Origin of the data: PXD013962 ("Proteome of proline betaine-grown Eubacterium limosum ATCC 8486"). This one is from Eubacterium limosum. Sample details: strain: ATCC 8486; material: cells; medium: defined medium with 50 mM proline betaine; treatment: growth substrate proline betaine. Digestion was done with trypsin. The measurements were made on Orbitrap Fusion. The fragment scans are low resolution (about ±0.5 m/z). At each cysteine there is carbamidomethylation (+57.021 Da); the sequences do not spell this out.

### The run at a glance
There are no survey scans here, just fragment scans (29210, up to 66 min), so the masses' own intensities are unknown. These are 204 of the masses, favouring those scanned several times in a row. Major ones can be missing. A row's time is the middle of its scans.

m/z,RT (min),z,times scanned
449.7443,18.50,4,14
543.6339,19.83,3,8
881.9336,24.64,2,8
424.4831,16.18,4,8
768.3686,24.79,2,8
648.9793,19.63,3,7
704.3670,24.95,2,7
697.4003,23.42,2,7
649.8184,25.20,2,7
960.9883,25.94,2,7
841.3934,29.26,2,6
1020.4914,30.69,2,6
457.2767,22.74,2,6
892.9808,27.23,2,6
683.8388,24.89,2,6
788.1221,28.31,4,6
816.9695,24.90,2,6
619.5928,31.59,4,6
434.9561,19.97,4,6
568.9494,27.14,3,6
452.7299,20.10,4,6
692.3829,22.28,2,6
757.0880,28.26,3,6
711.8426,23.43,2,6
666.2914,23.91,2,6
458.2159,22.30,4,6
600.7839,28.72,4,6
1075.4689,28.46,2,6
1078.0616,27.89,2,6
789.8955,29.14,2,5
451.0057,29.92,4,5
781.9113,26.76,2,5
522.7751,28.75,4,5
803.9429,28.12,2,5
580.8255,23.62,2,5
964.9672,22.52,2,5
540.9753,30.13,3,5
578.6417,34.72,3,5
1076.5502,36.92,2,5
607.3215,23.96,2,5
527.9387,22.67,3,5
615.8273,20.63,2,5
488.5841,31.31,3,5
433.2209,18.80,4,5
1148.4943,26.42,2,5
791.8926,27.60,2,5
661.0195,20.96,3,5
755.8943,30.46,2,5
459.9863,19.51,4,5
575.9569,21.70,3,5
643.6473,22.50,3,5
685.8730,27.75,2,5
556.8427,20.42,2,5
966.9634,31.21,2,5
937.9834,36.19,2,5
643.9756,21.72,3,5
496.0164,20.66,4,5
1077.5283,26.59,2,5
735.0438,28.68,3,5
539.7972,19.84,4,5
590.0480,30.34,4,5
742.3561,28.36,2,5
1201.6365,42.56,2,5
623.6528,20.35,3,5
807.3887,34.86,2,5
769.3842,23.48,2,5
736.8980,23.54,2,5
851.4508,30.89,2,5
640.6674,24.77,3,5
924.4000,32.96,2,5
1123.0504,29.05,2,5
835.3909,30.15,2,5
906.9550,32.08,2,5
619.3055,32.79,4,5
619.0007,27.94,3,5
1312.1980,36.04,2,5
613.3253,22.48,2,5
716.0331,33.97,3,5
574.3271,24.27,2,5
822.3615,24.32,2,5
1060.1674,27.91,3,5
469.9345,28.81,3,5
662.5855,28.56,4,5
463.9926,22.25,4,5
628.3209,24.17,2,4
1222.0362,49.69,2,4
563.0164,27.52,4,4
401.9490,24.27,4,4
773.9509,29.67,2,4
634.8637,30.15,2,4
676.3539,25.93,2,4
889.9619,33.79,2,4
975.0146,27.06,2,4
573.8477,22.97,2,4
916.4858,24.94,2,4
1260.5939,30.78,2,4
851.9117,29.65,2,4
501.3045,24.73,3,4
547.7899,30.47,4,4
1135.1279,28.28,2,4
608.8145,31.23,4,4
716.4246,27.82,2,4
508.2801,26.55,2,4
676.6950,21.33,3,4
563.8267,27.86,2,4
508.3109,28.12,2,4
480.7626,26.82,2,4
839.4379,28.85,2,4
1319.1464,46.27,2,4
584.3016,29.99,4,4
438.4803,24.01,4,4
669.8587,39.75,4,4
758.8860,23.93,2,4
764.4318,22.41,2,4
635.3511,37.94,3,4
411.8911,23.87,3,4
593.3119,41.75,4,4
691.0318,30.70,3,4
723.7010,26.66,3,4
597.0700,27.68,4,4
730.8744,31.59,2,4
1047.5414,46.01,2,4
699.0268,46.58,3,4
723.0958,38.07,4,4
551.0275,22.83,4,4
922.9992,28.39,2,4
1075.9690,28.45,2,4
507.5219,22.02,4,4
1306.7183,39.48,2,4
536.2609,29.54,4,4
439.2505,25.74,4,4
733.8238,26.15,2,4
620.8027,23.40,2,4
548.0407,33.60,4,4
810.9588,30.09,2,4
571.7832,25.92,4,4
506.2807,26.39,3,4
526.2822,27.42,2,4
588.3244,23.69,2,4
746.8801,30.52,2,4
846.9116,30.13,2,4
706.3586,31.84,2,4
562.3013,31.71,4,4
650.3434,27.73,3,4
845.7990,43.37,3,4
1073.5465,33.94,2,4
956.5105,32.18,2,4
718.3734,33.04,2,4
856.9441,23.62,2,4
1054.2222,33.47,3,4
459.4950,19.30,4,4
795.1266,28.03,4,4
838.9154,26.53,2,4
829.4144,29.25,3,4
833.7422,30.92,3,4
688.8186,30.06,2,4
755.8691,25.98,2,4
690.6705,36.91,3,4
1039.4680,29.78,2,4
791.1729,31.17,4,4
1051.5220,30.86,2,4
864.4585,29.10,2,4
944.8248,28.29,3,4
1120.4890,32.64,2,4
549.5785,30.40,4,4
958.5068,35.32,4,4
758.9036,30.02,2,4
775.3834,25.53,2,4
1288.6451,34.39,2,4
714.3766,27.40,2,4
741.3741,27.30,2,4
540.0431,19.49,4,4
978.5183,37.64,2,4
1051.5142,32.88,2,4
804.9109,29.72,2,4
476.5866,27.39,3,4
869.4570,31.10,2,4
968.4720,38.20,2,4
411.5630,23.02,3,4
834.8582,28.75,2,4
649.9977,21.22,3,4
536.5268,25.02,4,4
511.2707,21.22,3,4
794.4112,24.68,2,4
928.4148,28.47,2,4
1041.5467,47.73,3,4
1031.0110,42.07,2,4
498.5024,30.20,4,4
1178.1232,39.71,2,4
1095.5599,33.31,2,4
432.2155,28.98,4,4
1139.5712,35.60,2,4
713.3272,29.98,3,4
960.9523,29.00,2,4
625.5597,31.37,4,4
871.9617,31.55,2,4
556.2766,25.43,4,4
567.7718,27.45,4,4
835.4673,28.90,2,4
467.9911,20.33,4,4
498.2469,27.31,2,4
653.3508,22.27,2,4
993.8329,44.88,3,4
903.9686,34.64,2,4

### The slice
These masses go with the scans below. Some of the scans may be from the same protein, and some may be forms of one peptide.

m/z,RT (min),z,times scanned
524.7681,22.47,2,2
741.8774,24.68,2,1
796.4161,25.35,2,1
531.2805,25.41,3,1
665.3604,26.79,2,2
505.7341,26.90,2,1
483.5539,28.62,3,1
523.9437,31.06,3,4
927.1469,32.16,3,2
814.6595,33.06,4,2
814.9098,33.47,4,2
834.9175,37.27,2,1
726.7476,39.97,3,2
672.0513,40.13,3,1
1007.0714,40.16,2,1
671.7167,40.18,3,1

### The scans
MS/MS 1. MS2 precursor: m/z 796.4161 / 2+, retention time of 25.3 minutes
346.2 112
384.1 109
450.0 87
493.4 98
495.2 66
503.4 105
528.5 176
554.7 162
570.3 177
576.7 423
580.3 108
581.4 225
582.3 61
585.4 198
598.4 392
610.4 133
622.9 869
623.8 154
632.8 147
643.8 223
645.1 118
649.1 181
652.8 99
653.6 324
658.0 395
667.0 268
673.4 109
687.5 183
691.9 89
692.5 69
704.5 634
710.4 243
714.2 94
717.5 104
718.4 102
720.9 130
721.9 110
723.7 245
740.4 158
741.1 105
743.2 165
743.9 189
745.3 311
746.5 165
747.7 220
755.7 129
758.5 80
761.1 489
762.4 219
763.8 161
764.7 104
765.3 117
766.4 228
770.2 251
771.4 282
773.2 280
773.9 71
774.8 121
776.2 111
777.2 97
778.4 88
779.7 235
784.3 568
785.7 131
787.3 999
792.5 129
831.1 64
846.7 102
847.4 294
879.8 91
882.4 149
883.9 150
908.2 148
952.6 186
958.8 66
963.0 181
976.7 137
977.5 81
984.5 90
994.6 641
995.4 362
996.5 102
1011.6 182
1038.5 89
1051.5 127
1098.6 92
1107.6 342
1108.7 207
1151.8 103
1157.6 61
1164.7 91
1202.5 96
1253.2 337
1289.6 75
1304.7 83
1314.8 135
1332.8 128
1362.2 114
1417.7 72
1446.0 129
Interpreted peaks: a(5)+ (570.3); b(5)-H2O+ (580.3); y(5)+ (581.4); y(5)+ isotope (582.3); b(5)+ (598.4); y(10)++ (622.9); y(6)-H2O+ (692.5); y(11)++ (704.5); y(6)+ (710.4); b(6)+ (745.3); b(6)+ isotope (746.5); parent-H2O++ (787.3); y(7)+ (847.4); b(7)+ (882.4); y(8)+ (994.6); y(8)+ isotope (995.4); b(8)+ (1011.6); y(9)+ (1107.6); y(9)+ isotope (1108.7); b(11)+ (1332.8); a(12)+ (1417.7)
Best match: IAYHLFHEGTYLK, probability 99%
From: 1,4-alpha-glucan branching enzyme GlgB (glgB, A0AAC9W246)

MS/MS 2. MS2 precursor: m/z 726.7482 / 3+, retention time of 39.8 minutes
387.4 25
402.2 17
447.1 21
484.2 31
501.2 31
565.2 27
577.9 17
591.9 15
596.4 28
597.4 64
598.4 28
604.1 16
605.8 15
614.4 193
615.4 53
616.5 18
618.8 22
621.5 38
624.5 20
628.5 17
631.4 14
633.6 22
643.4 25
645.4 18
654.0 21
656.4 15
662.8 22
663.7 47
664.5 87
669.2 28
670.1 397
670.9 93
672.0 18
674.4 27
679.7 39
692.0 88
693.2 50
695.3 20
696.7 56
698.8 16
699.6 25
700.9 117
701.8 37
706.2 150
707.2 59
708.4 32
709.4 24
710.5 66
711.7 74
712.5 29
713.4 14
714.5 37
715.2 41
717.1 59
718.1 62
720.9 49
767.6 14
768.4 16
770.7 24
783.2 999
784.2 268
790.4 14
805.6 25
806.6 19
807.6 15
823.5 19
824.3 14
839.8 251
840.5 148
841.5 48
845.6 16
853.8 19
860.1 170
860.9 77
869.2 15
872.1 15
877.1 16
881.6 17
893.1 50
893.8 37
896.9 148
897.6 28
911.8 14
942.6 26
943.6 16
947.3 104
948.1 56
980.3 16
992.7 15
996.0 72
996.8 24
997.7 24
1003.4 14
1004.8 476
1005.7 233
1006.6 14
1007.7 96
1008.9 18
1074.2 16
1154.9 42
Interpreted peaks: b(5)+ (501.2); b(6)-H2O+ (596.4); b(6)-NH3+ (597.4); b(6)-NH3+ isotope (598.4); b(6)+ (614.4); b(6)+ isotope (615.4); y(12)++ (670.1); y(6)-H2O+ (674.4); b(7)-NH3+ (710.5); y(14)++ (783.2); y(7)+ (805.6); y(15)++ (839.8); b(8)+ (840.5); b(8)+ isotope (841.5); y(16)++ or b(17)++ (896.9); y(8)+ (942.6); y(8)+ isotope (943.6); y(17)++ (947.3); y(18)++ (1004.8)
Best match: AVDTNILLPLADHIAFSIVR, probability 99%
From: PTS regulator protein (B2M23_10375, A0AAC9W366)

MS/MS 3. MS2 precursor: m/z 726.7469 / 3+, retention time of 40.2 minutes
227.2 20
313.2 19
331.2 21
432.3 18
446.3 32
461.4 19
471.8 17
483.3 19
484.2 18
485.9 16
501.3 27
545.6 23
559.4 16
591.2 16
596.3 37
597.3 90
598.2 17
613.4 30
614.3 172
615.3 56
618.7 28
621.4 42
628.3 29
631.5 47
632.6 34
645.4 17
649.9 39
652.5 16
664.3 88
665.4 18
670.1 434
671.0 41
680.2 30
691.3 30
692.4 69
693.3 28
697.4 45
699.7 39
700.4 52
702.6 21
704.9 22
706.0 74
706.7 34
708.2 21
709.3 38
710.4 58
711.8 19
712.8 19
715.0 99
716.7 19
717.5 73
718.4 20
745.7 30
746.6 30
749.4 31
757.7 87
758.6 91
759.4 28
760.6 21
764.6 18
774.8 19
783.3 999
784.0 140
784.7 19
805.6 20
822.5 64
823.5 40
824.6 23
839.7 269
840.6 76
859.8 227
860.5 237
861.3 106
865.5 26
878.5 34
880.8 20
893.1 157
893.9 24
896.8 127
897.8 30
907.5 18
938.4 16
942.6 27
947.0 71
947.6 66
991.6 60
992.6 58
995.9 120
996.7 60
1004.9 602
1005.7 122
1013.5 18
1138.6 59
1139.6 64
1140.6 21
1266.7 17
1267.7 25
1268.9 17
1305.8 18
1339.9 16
Same precursor as scan 2 and at about the same time. The peaks in common include scan 2's b(5)+, b(6)+, y(8)+, y(12)++, y(14)++, y(15)++ and y(18)++.
Interpreted peaks: b(5)+ (501.3); b(6)-H2O+ (596.3); b(6)-NH3+ (597.3); b(6)-NH3+ isotope (598.2); b(6)+ (614.3); b(6)+ isotope (615.3); y(12)++ (670.1); y(6)+ (692.4); y(6)+ isotope (693.3); b(7)-NH3+ (710.4); y(14)++ (783.3); b(8)-H2O+ (822.5); y(15)++ (839.7); y(16)++ or b(17)++ (896.8); y(8)+ (942.6); y(18)-H2O++ or y(18)-NH3++ (995.9); y(18)++ (1004.9)
Best match: AVDTNILLPLADHIAFSIVR, probability 99%
From: PTS regulator protein (B2M23_10375, A0AAC9W366)

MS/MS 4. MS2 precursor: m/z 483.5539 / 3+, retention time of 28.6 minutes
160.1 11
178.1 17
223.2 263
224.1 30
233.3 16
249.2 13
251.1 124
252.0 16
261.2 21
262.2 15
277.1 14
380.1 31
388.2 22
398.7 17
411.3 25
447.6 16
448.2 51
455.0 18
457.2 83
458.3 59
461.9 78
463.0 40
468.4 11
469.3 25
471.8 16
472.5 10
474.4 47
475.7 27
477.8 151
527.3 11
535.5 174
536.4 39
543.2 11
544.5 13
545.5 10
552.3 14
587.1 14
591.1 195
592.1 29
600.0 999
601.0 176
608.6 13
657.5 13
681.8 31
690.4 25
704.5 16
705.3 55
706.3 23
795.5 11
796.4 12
Interpreted peaks: a(2)+ (223.2); b(2)+ (251.1); b(3)+ (380.1); y(7)++ (388.2); parent-H2O+++ (477.8); y(9)++ (535.5); y(10)-H2O++ (591.1); y(10)++ (600.0)
Best match: SYEFFGAHFTDK, probability 99%
From: 1,4-alpha-glucan branching enzyme GlgB (glgB, A0AAC9W246)

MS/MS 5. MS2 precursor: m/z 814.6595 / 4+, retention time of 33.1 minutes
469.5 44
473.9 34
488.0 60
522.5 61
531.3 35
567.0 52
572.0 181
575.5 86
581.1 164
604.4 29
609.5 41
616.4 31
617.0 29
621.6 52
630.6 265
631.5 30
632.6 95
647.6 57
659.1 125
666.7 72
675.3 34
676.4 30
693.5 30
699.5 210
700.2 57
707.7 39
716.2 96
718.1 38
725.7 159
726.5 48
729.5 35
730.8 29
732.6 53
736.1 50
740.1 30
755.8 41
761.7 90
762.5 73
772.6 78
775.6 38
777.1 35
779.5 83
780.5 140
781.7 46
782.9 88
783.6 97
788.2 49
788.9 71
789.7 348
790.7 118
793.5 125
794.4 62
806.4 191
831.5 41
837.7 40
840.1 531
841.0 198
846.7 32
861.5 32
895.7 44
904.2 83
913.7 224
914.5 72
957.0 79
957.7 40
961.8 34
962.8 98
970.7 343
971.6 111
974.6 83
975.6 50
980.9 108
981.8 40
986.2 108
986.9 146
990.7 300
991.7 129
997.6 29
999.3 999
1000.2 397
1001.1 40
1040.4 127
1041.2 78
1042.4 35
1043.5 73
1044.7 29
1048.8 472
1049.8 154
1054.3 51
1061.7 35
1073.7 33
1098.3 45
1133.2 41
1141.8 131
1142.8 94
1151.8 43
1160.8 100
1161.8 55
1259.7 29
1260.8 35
Interpreted peaks: y(10)++ (575.5); b(11)++ (581.1); b(12)++ (630.6); y(5)+ or y(11)++ (632.6); b(13)++ (659.1); y(18)+++ (699.5); b(14)++ (716.2); y(12)++ (725.7); y(6)+ (729.5); y(20)+++ (761.7); b(15)-H2O++ (780.5); y(13)++ (782.9); b(15)++ (789.7); y(14)++ (840.1); b(17)++ (904.2); y(15)++ (913.7); y(26)+++ (962.8); y(16)++ (970.7); b(9)+ (974.6); b(9)+ isotope (975.6); y(17)++ (999.3); y(18)++ (1048.8); b(10)+ (1061.7); y(20)++ (1141.8); b(11)+ (1160.8); b(11)+ isotope (1161.8); b(12)+ (1259.7)
Best match: LWAPHAQAVSVVGNFNDWNPDAHPMLLQK, probability 99%
From: 1,4-alpha-glucan branching enzyme GlgB (glgB, A0AAC9W246)

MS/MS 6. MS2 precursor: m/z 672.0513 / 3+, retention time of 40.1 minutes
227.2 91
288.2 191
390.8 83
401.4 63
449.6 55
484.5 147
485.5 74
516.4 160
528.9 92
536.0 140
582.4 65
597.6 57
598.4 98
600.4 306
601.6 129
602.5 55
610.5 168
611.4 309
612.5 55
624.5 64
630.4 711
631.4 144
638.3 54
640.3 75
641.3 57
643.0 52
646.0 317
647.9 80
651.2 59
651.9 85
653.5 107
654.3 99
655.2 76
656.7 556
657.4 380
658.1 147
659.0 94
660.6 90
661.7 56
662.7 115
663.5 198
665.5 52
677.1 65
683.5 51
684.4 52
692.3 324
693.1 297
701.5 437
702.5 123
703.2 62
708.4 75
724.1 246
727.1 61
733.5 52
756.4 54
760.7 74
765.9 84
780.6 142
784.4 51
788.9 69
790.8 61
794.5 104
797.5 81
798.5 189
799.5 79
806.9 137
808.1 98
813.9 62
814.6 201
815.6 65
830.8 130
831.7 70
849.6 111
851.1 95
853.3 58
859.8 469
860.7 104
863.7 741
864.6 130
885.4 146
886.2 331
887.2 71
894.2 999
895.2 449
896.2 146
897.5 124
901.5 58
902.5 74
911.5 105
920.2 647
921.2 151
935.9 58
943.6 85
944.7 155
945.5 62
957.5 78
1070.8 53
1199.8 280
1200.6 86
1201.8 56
Interpreted peaks: b(2)+ (227.2); y(2)+ (288.2); y(3)+ (401.4); b(5)+ (484.5); y(4)+ (516.4); y(9)++ (528.9); b(10)++ (536.0); b(6)+ (598.4); b(11)++ (600.4); y(10)++ (610.5); y(5)+ (630.4); y(5)+ isotope (631.4); b(12)++ (656.7); b(13)++ (692.3); y(6)+ (701.5); y(6)+ isotope (702.5); y(12)++ (708.4); b(8)+ (794.5); y(7)-NH3+ (797.5); y(7)+ (814.6); y(7)+ isotope (815.6); b(16)++ (863.7); y(16)++ (894.2); b(17)++ (920.2); y(8)+ (943.6); b(9)+ (957.5); b(10)+ (1070.8); b(11)+ (1199.8); b(11)+ isotope (1200.6)
Best match: LISAVNPVYLEIANDIIR selected as M+1, probability 99%
From: PTS regulator protein (B2M23_10375, A0AAC9W366)

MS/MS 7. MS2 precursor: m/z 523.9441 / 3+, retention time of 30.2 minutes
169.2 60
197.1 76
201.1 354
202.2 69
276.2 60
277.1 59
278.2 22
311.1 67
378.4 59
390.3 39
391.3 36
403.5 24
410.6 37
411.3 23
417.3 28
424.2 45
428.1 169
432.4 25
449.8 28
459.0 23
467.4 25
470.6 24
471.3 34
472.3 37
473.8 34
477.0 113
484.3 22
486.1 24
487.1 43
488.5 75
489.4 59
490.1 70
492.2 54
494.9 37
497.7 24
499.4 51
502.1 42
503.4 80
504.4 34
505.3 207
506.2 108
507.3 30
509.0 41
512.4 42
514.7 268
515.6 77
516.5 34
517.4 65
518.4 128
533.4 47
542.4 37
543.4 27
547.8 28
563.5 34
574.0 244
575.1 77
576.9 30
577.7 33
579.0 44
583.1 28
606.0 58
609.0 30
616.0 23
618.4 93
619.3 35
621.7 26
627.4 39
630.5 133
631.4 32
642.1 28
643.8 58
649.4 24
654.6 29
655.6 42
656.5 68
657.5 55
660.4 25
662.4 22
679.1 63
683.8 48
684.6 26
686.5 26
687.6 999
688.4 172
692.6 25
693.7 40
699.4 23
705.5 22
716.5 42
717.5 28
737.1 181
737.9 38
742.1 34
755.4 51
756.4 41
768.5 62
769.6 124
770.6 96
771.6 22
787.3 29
Interpreted peaks: b(2)+ (197.1); b(3)+ (311.1); b(4)+ (424.2); y(7)++ (428.1); b(8)++ (477.0); y(4)+ (505.3); parent-H2O+++ (518.4); y(9)++ (574.0); y(5)+ (618.4); y(5)+ isotope (619.3); y(10)++ (630.5); y(11)++ (687.6); b(6)+ (716.5); y(12)++ (737.1); y(6)+ (755.4)
Best match: PVNIYEVHLGSWR, probability 99%
From: 1,4-alpha-glucan branching enzyme GlgB (glgB, A0AAC9W246)

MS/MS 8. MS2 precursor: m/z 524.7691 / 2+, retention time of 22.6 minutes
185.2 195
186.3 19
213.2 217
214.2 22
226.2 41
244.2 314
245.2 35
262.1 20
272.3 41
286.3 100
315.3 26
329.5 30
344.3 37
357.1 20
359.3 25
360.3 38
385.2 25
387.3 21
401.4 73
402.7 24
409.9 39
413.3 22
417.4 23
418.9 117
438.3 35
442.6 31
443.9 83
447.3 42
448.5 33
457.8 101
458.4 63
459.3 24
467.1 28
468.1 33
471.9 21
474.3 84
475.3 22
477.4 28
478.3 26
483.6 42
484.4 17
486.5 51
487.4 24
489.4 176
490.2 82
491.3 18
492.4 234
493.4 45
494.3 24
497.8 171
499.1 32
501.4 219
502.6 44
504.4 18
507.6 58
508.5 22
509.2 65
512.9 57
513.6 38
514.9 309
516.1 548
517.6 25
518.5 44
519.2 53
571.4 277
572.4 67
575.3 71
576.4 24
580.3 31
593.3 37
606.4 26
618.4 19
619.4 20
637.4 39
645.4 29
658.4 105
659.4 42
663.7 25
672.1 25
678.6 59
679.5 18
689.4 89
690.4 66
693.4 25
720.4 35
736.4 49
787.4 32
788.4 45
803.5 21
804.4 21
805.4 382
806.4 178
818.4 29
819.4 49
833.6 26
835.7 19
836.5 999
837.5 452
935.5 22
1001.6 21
Interpreted peaks: a(2)+ (185.2); b(2)+ (213.2); y(2)-H2O+ (226.2); y(2)+ (244.2); y(3)+ (359.3); b(3)+ (360.3); y(7)++ (418.9); y(4)+ or b(4)+ (474.3); parent-H2O++ (516.1); y(6)+ (689.4); b(6)+ (690.4); b(7)-H2O+ (787.4); b(7)-NH3+ (788.4); b(7)+ (805.4); b(7)+ isotope (806.4); y(7)-H2O+ (818.4); y(7)-NH3+ (819.4); y(7)+ (836.5); y(7)+ isotope (837.5); y(8)+ (935.5)
Best match: LVFNTDDPK, probability 99%
From: 1,4-alpha-glucan branching enzyme GlgB (glgB, A0AAC9W246)

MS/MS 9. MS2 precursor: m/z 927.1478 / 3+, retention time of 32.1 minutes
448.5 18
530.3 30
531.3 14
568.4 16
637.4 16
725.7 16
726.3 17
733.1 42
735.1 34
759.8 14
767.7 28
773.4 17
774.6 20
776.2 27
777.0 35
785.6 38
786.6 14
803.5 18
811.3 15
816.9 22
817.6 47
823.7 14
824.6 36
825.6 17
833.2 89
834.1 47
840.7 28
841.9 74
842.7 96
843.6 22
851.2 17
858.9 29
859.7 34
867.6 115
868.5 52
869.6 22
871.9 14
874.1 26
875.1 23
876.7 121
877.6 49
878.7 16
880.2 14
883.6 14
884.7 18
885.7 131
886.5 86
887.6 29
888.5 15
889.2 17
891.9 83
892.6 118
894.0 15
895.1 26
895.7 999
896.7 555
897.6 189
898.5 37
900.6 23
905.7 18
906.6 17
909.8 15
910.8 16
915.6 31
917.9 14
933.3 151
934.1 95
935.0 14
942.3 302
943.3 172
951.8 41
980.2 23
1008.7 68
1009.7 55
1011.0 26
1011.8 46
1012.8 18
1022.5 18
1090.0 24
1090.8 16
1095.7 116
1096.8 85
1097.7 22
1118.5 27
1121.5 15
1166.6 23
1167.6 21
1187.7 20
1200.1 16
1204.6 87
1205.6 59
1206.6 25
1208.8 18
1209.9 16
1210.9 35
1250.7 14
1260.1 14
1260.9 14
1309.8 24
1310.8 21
Interpreted peaks: b(14)++ (785.6); b(15)-H2O++ (833.2); b(15)++ (841.9); b(16)++ (885.7); y(9)+ (895.7); y(9)+ isotope (896.7); b(17)++ (942.3); y(10)+ (1008.7); y(10)+ isotope (1009.7); y(11)+ (1095.7); y(11)+ isotope (1096.8); y(13)+ (1309.8); y(13)+ isotope (1310.8)
Best match: AQDAPCHNQPYSVTLSIPPSAAIVLK selected as M+2, probability 55%; AQDAPCHNQ(+0.98)PYSVTLSIPPSAAIVLK selected as M+1, probability 5%
From: 1,4-alpha-glucan branching enzyme GlgB (glgB, A0AAC9W246), if the peptide is right

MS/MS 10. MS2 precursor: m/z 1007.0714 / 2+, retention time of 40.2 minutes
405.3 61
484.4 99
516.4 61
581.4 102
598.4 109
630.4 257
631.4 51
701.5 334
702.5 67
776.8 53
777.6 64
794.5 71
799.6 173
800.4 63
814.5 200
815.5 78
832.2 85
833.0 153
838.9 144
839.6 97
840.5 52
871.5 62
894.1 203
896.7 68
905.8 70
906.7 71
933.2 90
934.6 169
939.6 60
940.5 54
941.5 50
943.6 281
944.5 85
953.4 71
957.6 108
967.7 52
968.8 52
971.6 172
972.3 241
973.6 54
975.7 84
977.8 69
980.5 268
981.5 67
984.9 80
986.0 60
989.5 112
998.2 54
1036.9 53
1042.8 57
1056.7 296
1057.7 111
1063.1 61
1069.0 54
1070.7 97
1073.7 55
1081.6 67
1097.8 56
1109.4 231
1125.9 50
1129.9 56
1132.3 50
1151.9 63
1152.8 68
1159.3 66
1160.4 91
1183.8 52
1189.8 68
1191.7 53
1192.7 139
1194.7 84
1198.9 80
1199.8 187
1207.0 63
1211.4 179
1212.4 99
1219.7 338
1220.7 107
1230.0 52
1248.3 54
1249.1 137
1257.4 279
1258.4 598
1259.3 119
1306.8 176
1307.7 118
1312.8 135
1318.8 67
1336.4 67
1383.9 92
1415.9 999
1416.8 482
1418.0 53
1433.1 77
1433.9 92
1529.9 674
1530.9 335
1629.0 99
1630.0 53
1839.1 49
Interpreted peaks: b(5)+ (484.4); y(4)+ (516.4); b(6)-NH3+ (581.4); b(6)+ (598.4); y(5)+ (630.4); y(5)+ isotope (631.4); y(6)+ (701.5); y(6)+ isotope (702.5); b(8)-NH3+ (777.6); b(8)+ (794.5); y(7)+ (814.5); y(7)+ isotope (815.5); y(16)++ (894.1); b(9)-H2O+ (939.6); y(8)+ (943.6); y(8)+ isotope (944.5); b(9)+ (957.6); parent-H2O++ (998.2); y(9)+ (1056.7); y(9)+ isotope (1057.7); b(10)+ (1070.7); b(11)+ (1199.8); y(10)+ (1219.7); y(10)+ isotope (1220.7); b(12)+ (1312.8); y(11)+ (1318.8); b(13)+ (1383.9); y(12)+ (1415.9); y(12)+ isotope (1416.8); y(13)+ (1529.9); y(13)+ isotope (1530.9); y(14)+ (1629.0); y(14)+ isotope (1630.0); b(17)+ (1839.1)
Best match: LISAVNPVYLEIANDIIR, probability 99%
From: PTS regulator protein (B2M23_10375, A0AAC9W366)

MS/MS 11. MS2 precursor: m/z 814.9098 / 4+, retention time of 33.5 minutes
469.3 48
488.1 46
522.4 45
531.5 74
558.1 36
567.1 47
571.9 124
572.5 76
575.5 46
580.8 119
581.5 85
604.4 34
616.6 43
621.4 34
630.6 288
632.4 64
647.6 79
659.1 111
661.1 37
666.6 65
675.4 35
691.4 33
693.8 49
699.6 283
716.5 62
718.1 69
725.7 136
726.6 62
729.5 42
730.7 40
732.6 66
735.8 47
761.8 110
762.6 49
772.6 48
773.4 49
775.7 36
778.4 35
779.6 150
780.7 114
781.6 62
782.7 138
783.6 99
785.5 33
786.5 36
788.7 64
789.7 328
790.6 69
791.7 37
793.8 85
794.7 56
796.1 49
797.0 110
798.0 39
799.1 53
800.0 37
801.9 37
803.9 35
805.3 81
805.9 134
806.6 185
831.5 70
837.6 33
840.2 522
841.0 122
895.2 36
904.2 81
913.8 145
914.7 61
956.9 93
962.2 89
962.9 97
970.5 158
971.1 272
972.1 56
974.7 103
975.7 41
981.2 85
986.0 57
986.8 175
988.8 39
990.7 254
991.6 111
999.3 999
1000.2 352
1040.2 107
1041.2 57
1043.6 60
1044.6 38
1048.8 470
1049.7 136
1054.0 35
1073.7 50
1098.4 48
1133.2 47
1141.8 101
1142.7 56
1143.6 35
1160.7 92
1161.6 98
Interpreted peaks: b(11)++ (580.8); b(12)++ (630.6); b(13)++ (659.1); y(18)+++ (699.6); y(6)+ (729.5); b(15)++ (789.7); y(14)++ (840.2); b(17)++ (904.2); y(15)++ (913.8); y(16)++ (970.5); b(9)+ (974.7); b(9)+ isotope (975.7); y(17)++ (999.3); y(18)++ (1048.8); y(20)++ (1141.8)
Best match: LWAPHAQAVSVVGNFNDWNPDAHPMLLQK selected as M+1, probability 95%
From: 1,4-alpha-glucan branching enzyme GlgB (glgB, A0AAC9W246)

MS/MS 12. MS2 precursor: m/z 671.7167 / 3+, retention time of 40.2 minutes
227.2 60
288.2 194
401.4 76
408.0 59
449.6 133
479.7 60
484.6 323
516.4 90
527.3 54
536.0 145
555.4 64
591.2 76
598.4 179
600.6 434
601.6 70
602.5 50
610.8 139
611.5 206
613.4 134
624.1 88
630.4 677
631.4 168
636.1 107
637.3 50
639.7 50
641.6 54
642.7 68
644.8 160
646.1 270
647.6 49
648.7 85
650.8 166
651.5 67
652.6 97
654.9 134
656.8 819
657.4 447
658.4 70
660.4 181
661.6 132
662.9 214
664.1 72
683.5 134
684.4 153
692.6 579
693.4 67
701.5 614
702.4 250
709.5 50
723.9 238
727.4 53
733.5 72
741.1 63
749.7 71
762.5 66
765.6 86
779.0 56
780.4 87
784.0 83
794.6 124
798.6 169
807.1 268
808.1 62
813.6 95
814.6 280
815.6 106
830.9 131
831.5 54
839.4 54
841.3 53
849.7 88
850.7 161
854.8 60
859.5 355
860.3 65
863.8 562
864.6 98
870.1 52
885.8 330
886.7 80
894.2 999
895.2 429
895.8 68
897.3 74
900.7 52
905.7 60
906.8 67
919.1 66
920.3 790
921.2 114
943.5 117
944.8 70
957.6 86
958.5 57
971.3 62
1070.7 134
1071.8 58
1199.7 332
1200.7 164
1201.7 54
Same neutral mass as scan 10, in a different charge state and at about the same time. The peaks in common include scan 10's b(10)+, b(11)+, y(4)+, y(5)+, y(6)+, y(7)+, y(8)+ and y(16)++.
Interpreted peaks: b(2)+ (227.2); y(2)+ (288.2); y(3)+ (401.4); y(4)+ (516.4); b(10)++ (536.0); b(6)+ (598.4); b(11)++ (600.6); y(5)+ (630.4); y(5)+ isotope (631.4); b(12)++ (656.8); b(13)-H2O++ or y(6)-H2O+ (683.5); y(6)-NH3+ (684.4); b(13)++ (692.6); y(6)+ (701.5); y(6)+ isotope (702.4); y(13)++ (765.6); b(8)+ (794.6); b(15)++ (807.1); y(7)+ (814.6); y(7)+ isotope (815.6); y(15)++ (850.7); b(16)++ (863.8); y(16)++ (894.2); b(17)++ (920.3); y(8)+ (943.5); b(9)+ (957.6); b(9)+ isotope (958.5); b(10)+ (1070.7); b(10)+ isotope (1071.8); b(11)+ (1199.7); b(11)+ isotope (1200.7)
Best match: LISAVNPVYLEIANDIIR, probability 99%
From: PTS regulator protein (B2M23_10375, A0AAC9W366)

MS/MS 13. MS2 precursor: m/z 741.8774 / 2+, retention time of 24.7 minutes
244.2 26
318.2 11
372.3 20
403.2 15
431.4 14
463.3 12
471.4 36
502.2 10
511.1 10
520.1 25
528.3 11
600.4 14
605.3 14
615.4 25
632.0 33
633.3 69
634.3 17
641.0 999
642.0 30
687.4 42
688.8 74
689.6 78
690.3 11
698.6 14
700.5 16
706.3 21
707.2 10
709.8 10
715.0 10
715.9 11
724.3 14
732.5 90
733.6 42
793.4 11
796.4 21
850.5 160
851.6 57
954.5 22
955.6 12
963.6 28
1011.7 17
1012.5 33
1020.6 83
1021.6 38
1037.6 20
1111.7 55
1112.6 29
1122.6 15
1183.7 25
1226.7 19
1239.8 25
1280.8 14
Interpreted peaks: y(2)+ (244.2); y(3)+ (372.3); y(4)+ (471.4); b(5)+ (520.1); y(5)+ (600.4); b(6)-H2O+ (615.4); y(11)-H2O++ (632.0); b(6)+ (633.3); b(6)+ isotope (634.3); y(11)++ (641.0); y(6)+ (687.4); parent-H2O++ (732.5); b(7)+ (796.4); y(7)+ (850.5); y(7)+ isotope (851.6); y(8)+ (963.6); b(9)+ (1012.5); y(9)+ (1020.6); y(9)+ isotope (1021.6); b(10)+ (1111.7); b(10)+ isotope (1112.6); y(10)+ (1183.7); b(11)+ (1239.8)
Best match: SDPYGIYSEVKPK, probability 99%
From: 1,4-alpha-glucan branching enzyme GlgB (glgB, A0AAC9W246)

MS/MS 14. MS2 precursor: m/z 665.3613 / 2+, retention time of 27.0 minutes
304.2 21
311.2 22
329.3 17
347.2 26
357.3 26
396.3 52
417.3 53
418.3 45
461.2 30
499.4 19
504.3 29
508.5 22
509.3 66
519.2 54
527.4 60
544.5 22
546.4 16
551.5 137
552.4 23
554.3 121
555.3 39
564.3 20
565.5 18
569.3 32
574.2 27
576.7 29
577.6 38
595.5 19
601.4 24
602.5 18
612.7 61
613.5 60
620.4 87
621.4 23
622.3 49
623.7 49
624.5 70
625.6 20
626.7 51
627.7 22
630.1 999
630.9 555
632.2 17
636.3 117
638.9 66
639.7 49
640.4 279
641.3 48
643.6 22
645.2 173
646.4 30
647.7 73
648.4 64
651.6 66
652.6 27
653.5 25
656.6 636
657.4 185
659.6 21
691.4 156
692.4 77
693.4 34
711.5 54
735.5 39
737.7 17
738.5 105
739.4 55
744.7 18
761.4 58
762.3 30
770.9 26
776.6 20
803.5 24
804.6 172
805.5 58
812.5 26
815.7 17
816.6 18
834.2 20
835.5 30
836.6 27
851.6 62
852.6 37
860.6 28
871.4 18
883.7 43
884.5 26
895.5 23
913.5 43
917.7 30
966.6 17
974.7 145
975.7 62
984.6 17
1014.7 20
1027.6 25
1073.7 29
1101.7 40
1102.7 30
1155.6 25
Interpreted peaks: y(2)+ (304.2); y(3)+ (417.3); b(4)-H2O+ (461.2); y(9)++ (551.5); y(4)+ (554.3); y(4)+ isotope (555.3); b(6)-H2O+ (645.2); b(6)-H2O+ isotope (646.4); parent-H2O++ (656.6); y(6)+ (738.5); y(6)+ isotope (739.4); y(7)+ (851.6); y(7)+ isotope (852.6); b(8)-H2O+ (895.5); b(8)+ (913.5); y(9)+ (1101.7); y(9)+ isotope (1102.7); b(10)+ (1155.6)
Best match: EVSYLALHIER, probability 90%
From: PTS regulator protein (B2M23_10375, A0AAC9W366)

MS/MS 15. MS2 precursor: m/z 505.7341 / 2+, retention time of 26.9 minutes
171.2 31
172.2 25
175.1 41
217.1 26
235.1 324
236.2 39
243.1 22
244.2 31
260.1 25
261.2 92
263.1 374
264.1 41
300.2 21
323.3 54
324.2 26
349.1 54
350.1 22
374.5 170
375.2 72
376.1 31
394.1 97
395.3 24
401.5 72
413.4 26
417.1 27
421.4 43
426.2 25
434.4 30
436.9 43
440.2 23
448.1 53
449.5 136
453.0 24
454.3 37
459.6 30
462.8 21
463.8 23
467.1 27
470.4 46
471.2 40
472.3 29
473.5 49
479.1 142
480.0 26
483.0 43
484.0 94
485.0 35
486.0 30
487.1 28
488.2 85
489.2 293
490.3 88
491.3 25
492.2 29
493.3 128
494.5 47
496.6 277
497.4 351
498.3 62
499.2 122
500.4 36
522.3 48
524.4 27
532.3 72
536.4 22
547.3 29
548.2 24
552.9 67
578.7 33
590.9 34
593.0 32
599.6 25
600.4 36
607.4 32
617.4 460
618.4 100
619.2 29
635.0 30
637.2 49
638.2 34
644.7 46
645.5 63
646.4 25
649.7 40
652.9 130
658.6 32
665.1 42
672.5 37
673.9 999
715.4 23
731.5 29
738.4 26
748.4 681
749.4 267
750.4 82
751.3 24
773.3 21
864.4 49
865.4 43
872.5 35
Interpreted peaks: a(2)+ (235.1); y(2)+ (261.2); b(2)+ (263.1); y(3)+ or y(6)++ (374.5); b(3)+ (394.1); b(3)+ isotope (395.3); y(4)+ (489.2); y(4)+ isotope (490.3); parent-H2O++ (496.6); b(4)+ (522.3); y(5)+ (617.4); y(5)+ isotope (618.4); b(5)+ (637.2); y(6)+ (748.4); y(6)+ isotope (749.4); b(7)+ (864.4)
Best match: DFMQDLNK, probability 99%
From: 1,4-alpha-glucan branching enzyme GlgB (glgB, A0AAC9W246)

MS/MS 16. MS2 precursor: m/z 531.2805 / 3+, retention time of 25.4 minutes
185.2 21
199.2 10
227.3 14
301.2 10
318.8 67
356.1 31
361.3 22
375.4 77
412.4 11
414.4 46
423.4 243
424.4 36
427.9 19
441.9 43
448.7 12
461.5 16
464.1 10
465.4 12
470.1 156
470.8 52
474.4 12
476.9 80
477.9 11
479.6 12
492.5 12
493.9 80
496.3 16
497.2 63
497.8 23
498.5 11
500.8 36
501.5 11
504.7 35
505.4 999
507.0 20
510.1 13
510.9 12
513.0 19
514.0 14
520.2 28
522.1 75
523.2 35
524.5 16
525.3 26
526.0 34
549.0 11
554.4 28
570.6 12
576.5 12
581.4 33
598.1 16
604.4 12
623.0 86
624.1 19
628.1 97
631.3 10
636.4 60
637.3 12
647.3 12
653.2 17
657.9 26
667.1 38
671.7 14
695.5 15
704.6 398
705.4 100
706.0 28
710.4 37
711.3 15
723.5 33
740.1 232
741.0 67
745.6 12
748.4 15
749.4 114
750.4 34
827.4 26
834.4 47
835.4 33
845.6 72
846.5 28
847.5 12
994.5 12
Same neutral mass as scan 1, in a different charge state and at about the same time. Recurring here: that scan's y(5)+, y(6)+, y(10)++ and y(11)++.
Interpreted peaks: b(2)+ (185.2); y(3)+ (423.4); b(7)++ (441.9); y(11)+++ (470.1); b(12)-H2O+++ (476.9); y(9)++ (554.4); y(5)+ (581.4); y(10)++ (623.0); b(11)++ (667.1); y(11)++ (704.6); y(6)+ (710.4); y(6)+ isotope (711.3); b(12)++ (723.5); y(12)++ (740.1)
Best match: IAYHLFHEGTYLK, probability 99%
From: 1,4-alpha-glucan branching enzyme GlgB (glgB, A0AAC9W246)

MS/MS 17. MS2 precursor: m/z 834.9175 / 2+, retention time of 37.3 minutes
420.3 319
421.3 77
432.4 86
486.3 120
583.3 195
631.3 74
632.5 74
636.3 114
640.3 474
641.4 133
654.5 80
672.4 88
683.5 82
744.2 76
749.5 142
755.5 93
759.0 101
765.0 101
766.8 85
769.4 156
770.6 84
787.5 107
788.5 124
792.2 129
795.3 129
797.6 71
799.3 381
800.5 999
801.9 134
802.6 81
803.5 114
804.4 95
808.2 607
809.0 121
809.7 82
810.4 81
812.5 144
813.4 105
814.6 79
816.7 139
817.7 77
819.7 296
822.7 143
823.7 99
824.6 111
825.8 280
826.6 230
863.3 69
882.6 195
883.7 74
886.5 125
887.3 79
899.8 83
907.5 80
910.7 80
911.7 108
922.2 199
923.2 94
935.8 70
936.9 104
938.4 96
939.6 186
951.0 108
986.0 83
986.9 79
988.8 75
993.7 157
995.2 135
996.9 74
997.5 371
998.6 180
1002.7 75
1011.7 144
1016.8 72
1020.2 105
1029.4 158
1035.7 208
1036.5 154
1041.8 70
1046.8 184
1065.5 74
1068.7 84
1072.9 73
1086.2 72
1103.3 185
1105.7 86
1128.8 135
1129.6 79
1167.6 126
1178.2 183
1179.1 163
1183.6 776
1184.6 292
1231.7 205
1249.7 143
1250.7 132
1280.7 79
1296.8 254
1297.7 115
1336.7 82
Interpreted peaks: y(3)+ (420.3); y(3)+ isotope (421.3); b(5)+ (486.3); y(4)+ (583.3); y(5)+ (640.3); y(5)+ isotope (641.4); b(6)-H2O+ (654.5); b(6)+ (672.4); y(6)+ (769.4); y(6)+ isotope (770.6); b(7)+ (787.5); y(7)+ or b(8)-H2O+ (882.6); y(8)+ (997.5); y(8)+ isotope (998.6); b(9)+ (1029.4); y(9)+ (1183.6); y(9)+ isotope (1184.6); b(11)-H2O+ (1231.7); b(11)+ (1249.7); b(11)+ isotope (1250.7); y(10)+ (1296.8); y(10)+ isotope (1297.7); b(12)+ (1336.7)
Best match: TASILWDLEGYSWK, probability 99%
From: 1,4-alpha-glucan branching enzyme GlgB (glgB, A0AAC9W246)

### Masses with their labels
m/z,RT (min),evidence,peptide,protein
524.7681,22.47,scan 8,LVFNTDDPK,glgB
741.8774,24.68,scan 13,SDPYGIYSEVKPK,glgB
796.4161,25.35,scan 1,IAYHLFHEGTYLK,glgB
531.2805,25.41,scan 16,IAYHLFHEGTYLK,glgB
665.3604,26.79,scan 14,EVSYLALHIER,PTS regulator protein (A0AAC9W366)
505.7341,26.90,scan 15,DFMQDLNK,glgB
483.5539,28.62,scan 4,SYEFFGAHFTDK,glgB
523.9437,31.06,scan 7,PVNIYEVHLGSWR,glgB
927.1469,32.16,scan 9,AQDAPCHNQPYSVTLSIPPSAAIVLK selected as M+2 (uncertain),"glgB, if the peptide is right"
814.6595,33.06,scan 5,LWAPHAQAVSVVGNFNDWNPDAHPMLLQK,glgB
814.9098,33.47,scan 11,LWAPHAQAVSVVGNFNDWNPDAHPMLLQK selected as M+1,glgB
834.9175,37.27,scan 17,TASILWDLEGYSWK,glgB
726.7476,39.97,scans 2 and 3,AVDTNILLPLADHIAFSIVR,PTS regulator protein (A0AAC9W366)
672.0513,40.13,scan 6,LISAVNPVYLEIANDIIR selected as M+1,PTS regulator protein (A0AAC9W366)
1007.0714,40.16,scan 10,LISAVNPVYLEIANDIIR,PTS regulator protein (A0AAC9W366)
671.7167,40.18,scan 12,LISAVNPVYLEIANDIIR,PTS regulator protein (A0AAC9W366)

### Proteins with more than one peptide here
- Scans 1, 4, 5, 7, 8, 11, 13, 15, 16 and 17: 8 peptides of 1,4-alpha-glucan branching enzyme GlgB (glgB, A0AAC9W246). These scans cover residues 5-29, 35-63, 97-123, 140-152, 490-497 and 567-575 of its 671 residues. Scan 9 may belong here too.
- Scans 2, 3, 6, 10, 12 and 14: 3 peptides of PTS regulator protein (B2M23_10375, A0AAC9W366). These scans cover residues 64-81, 89-108 and 260-270 of its 274 residues.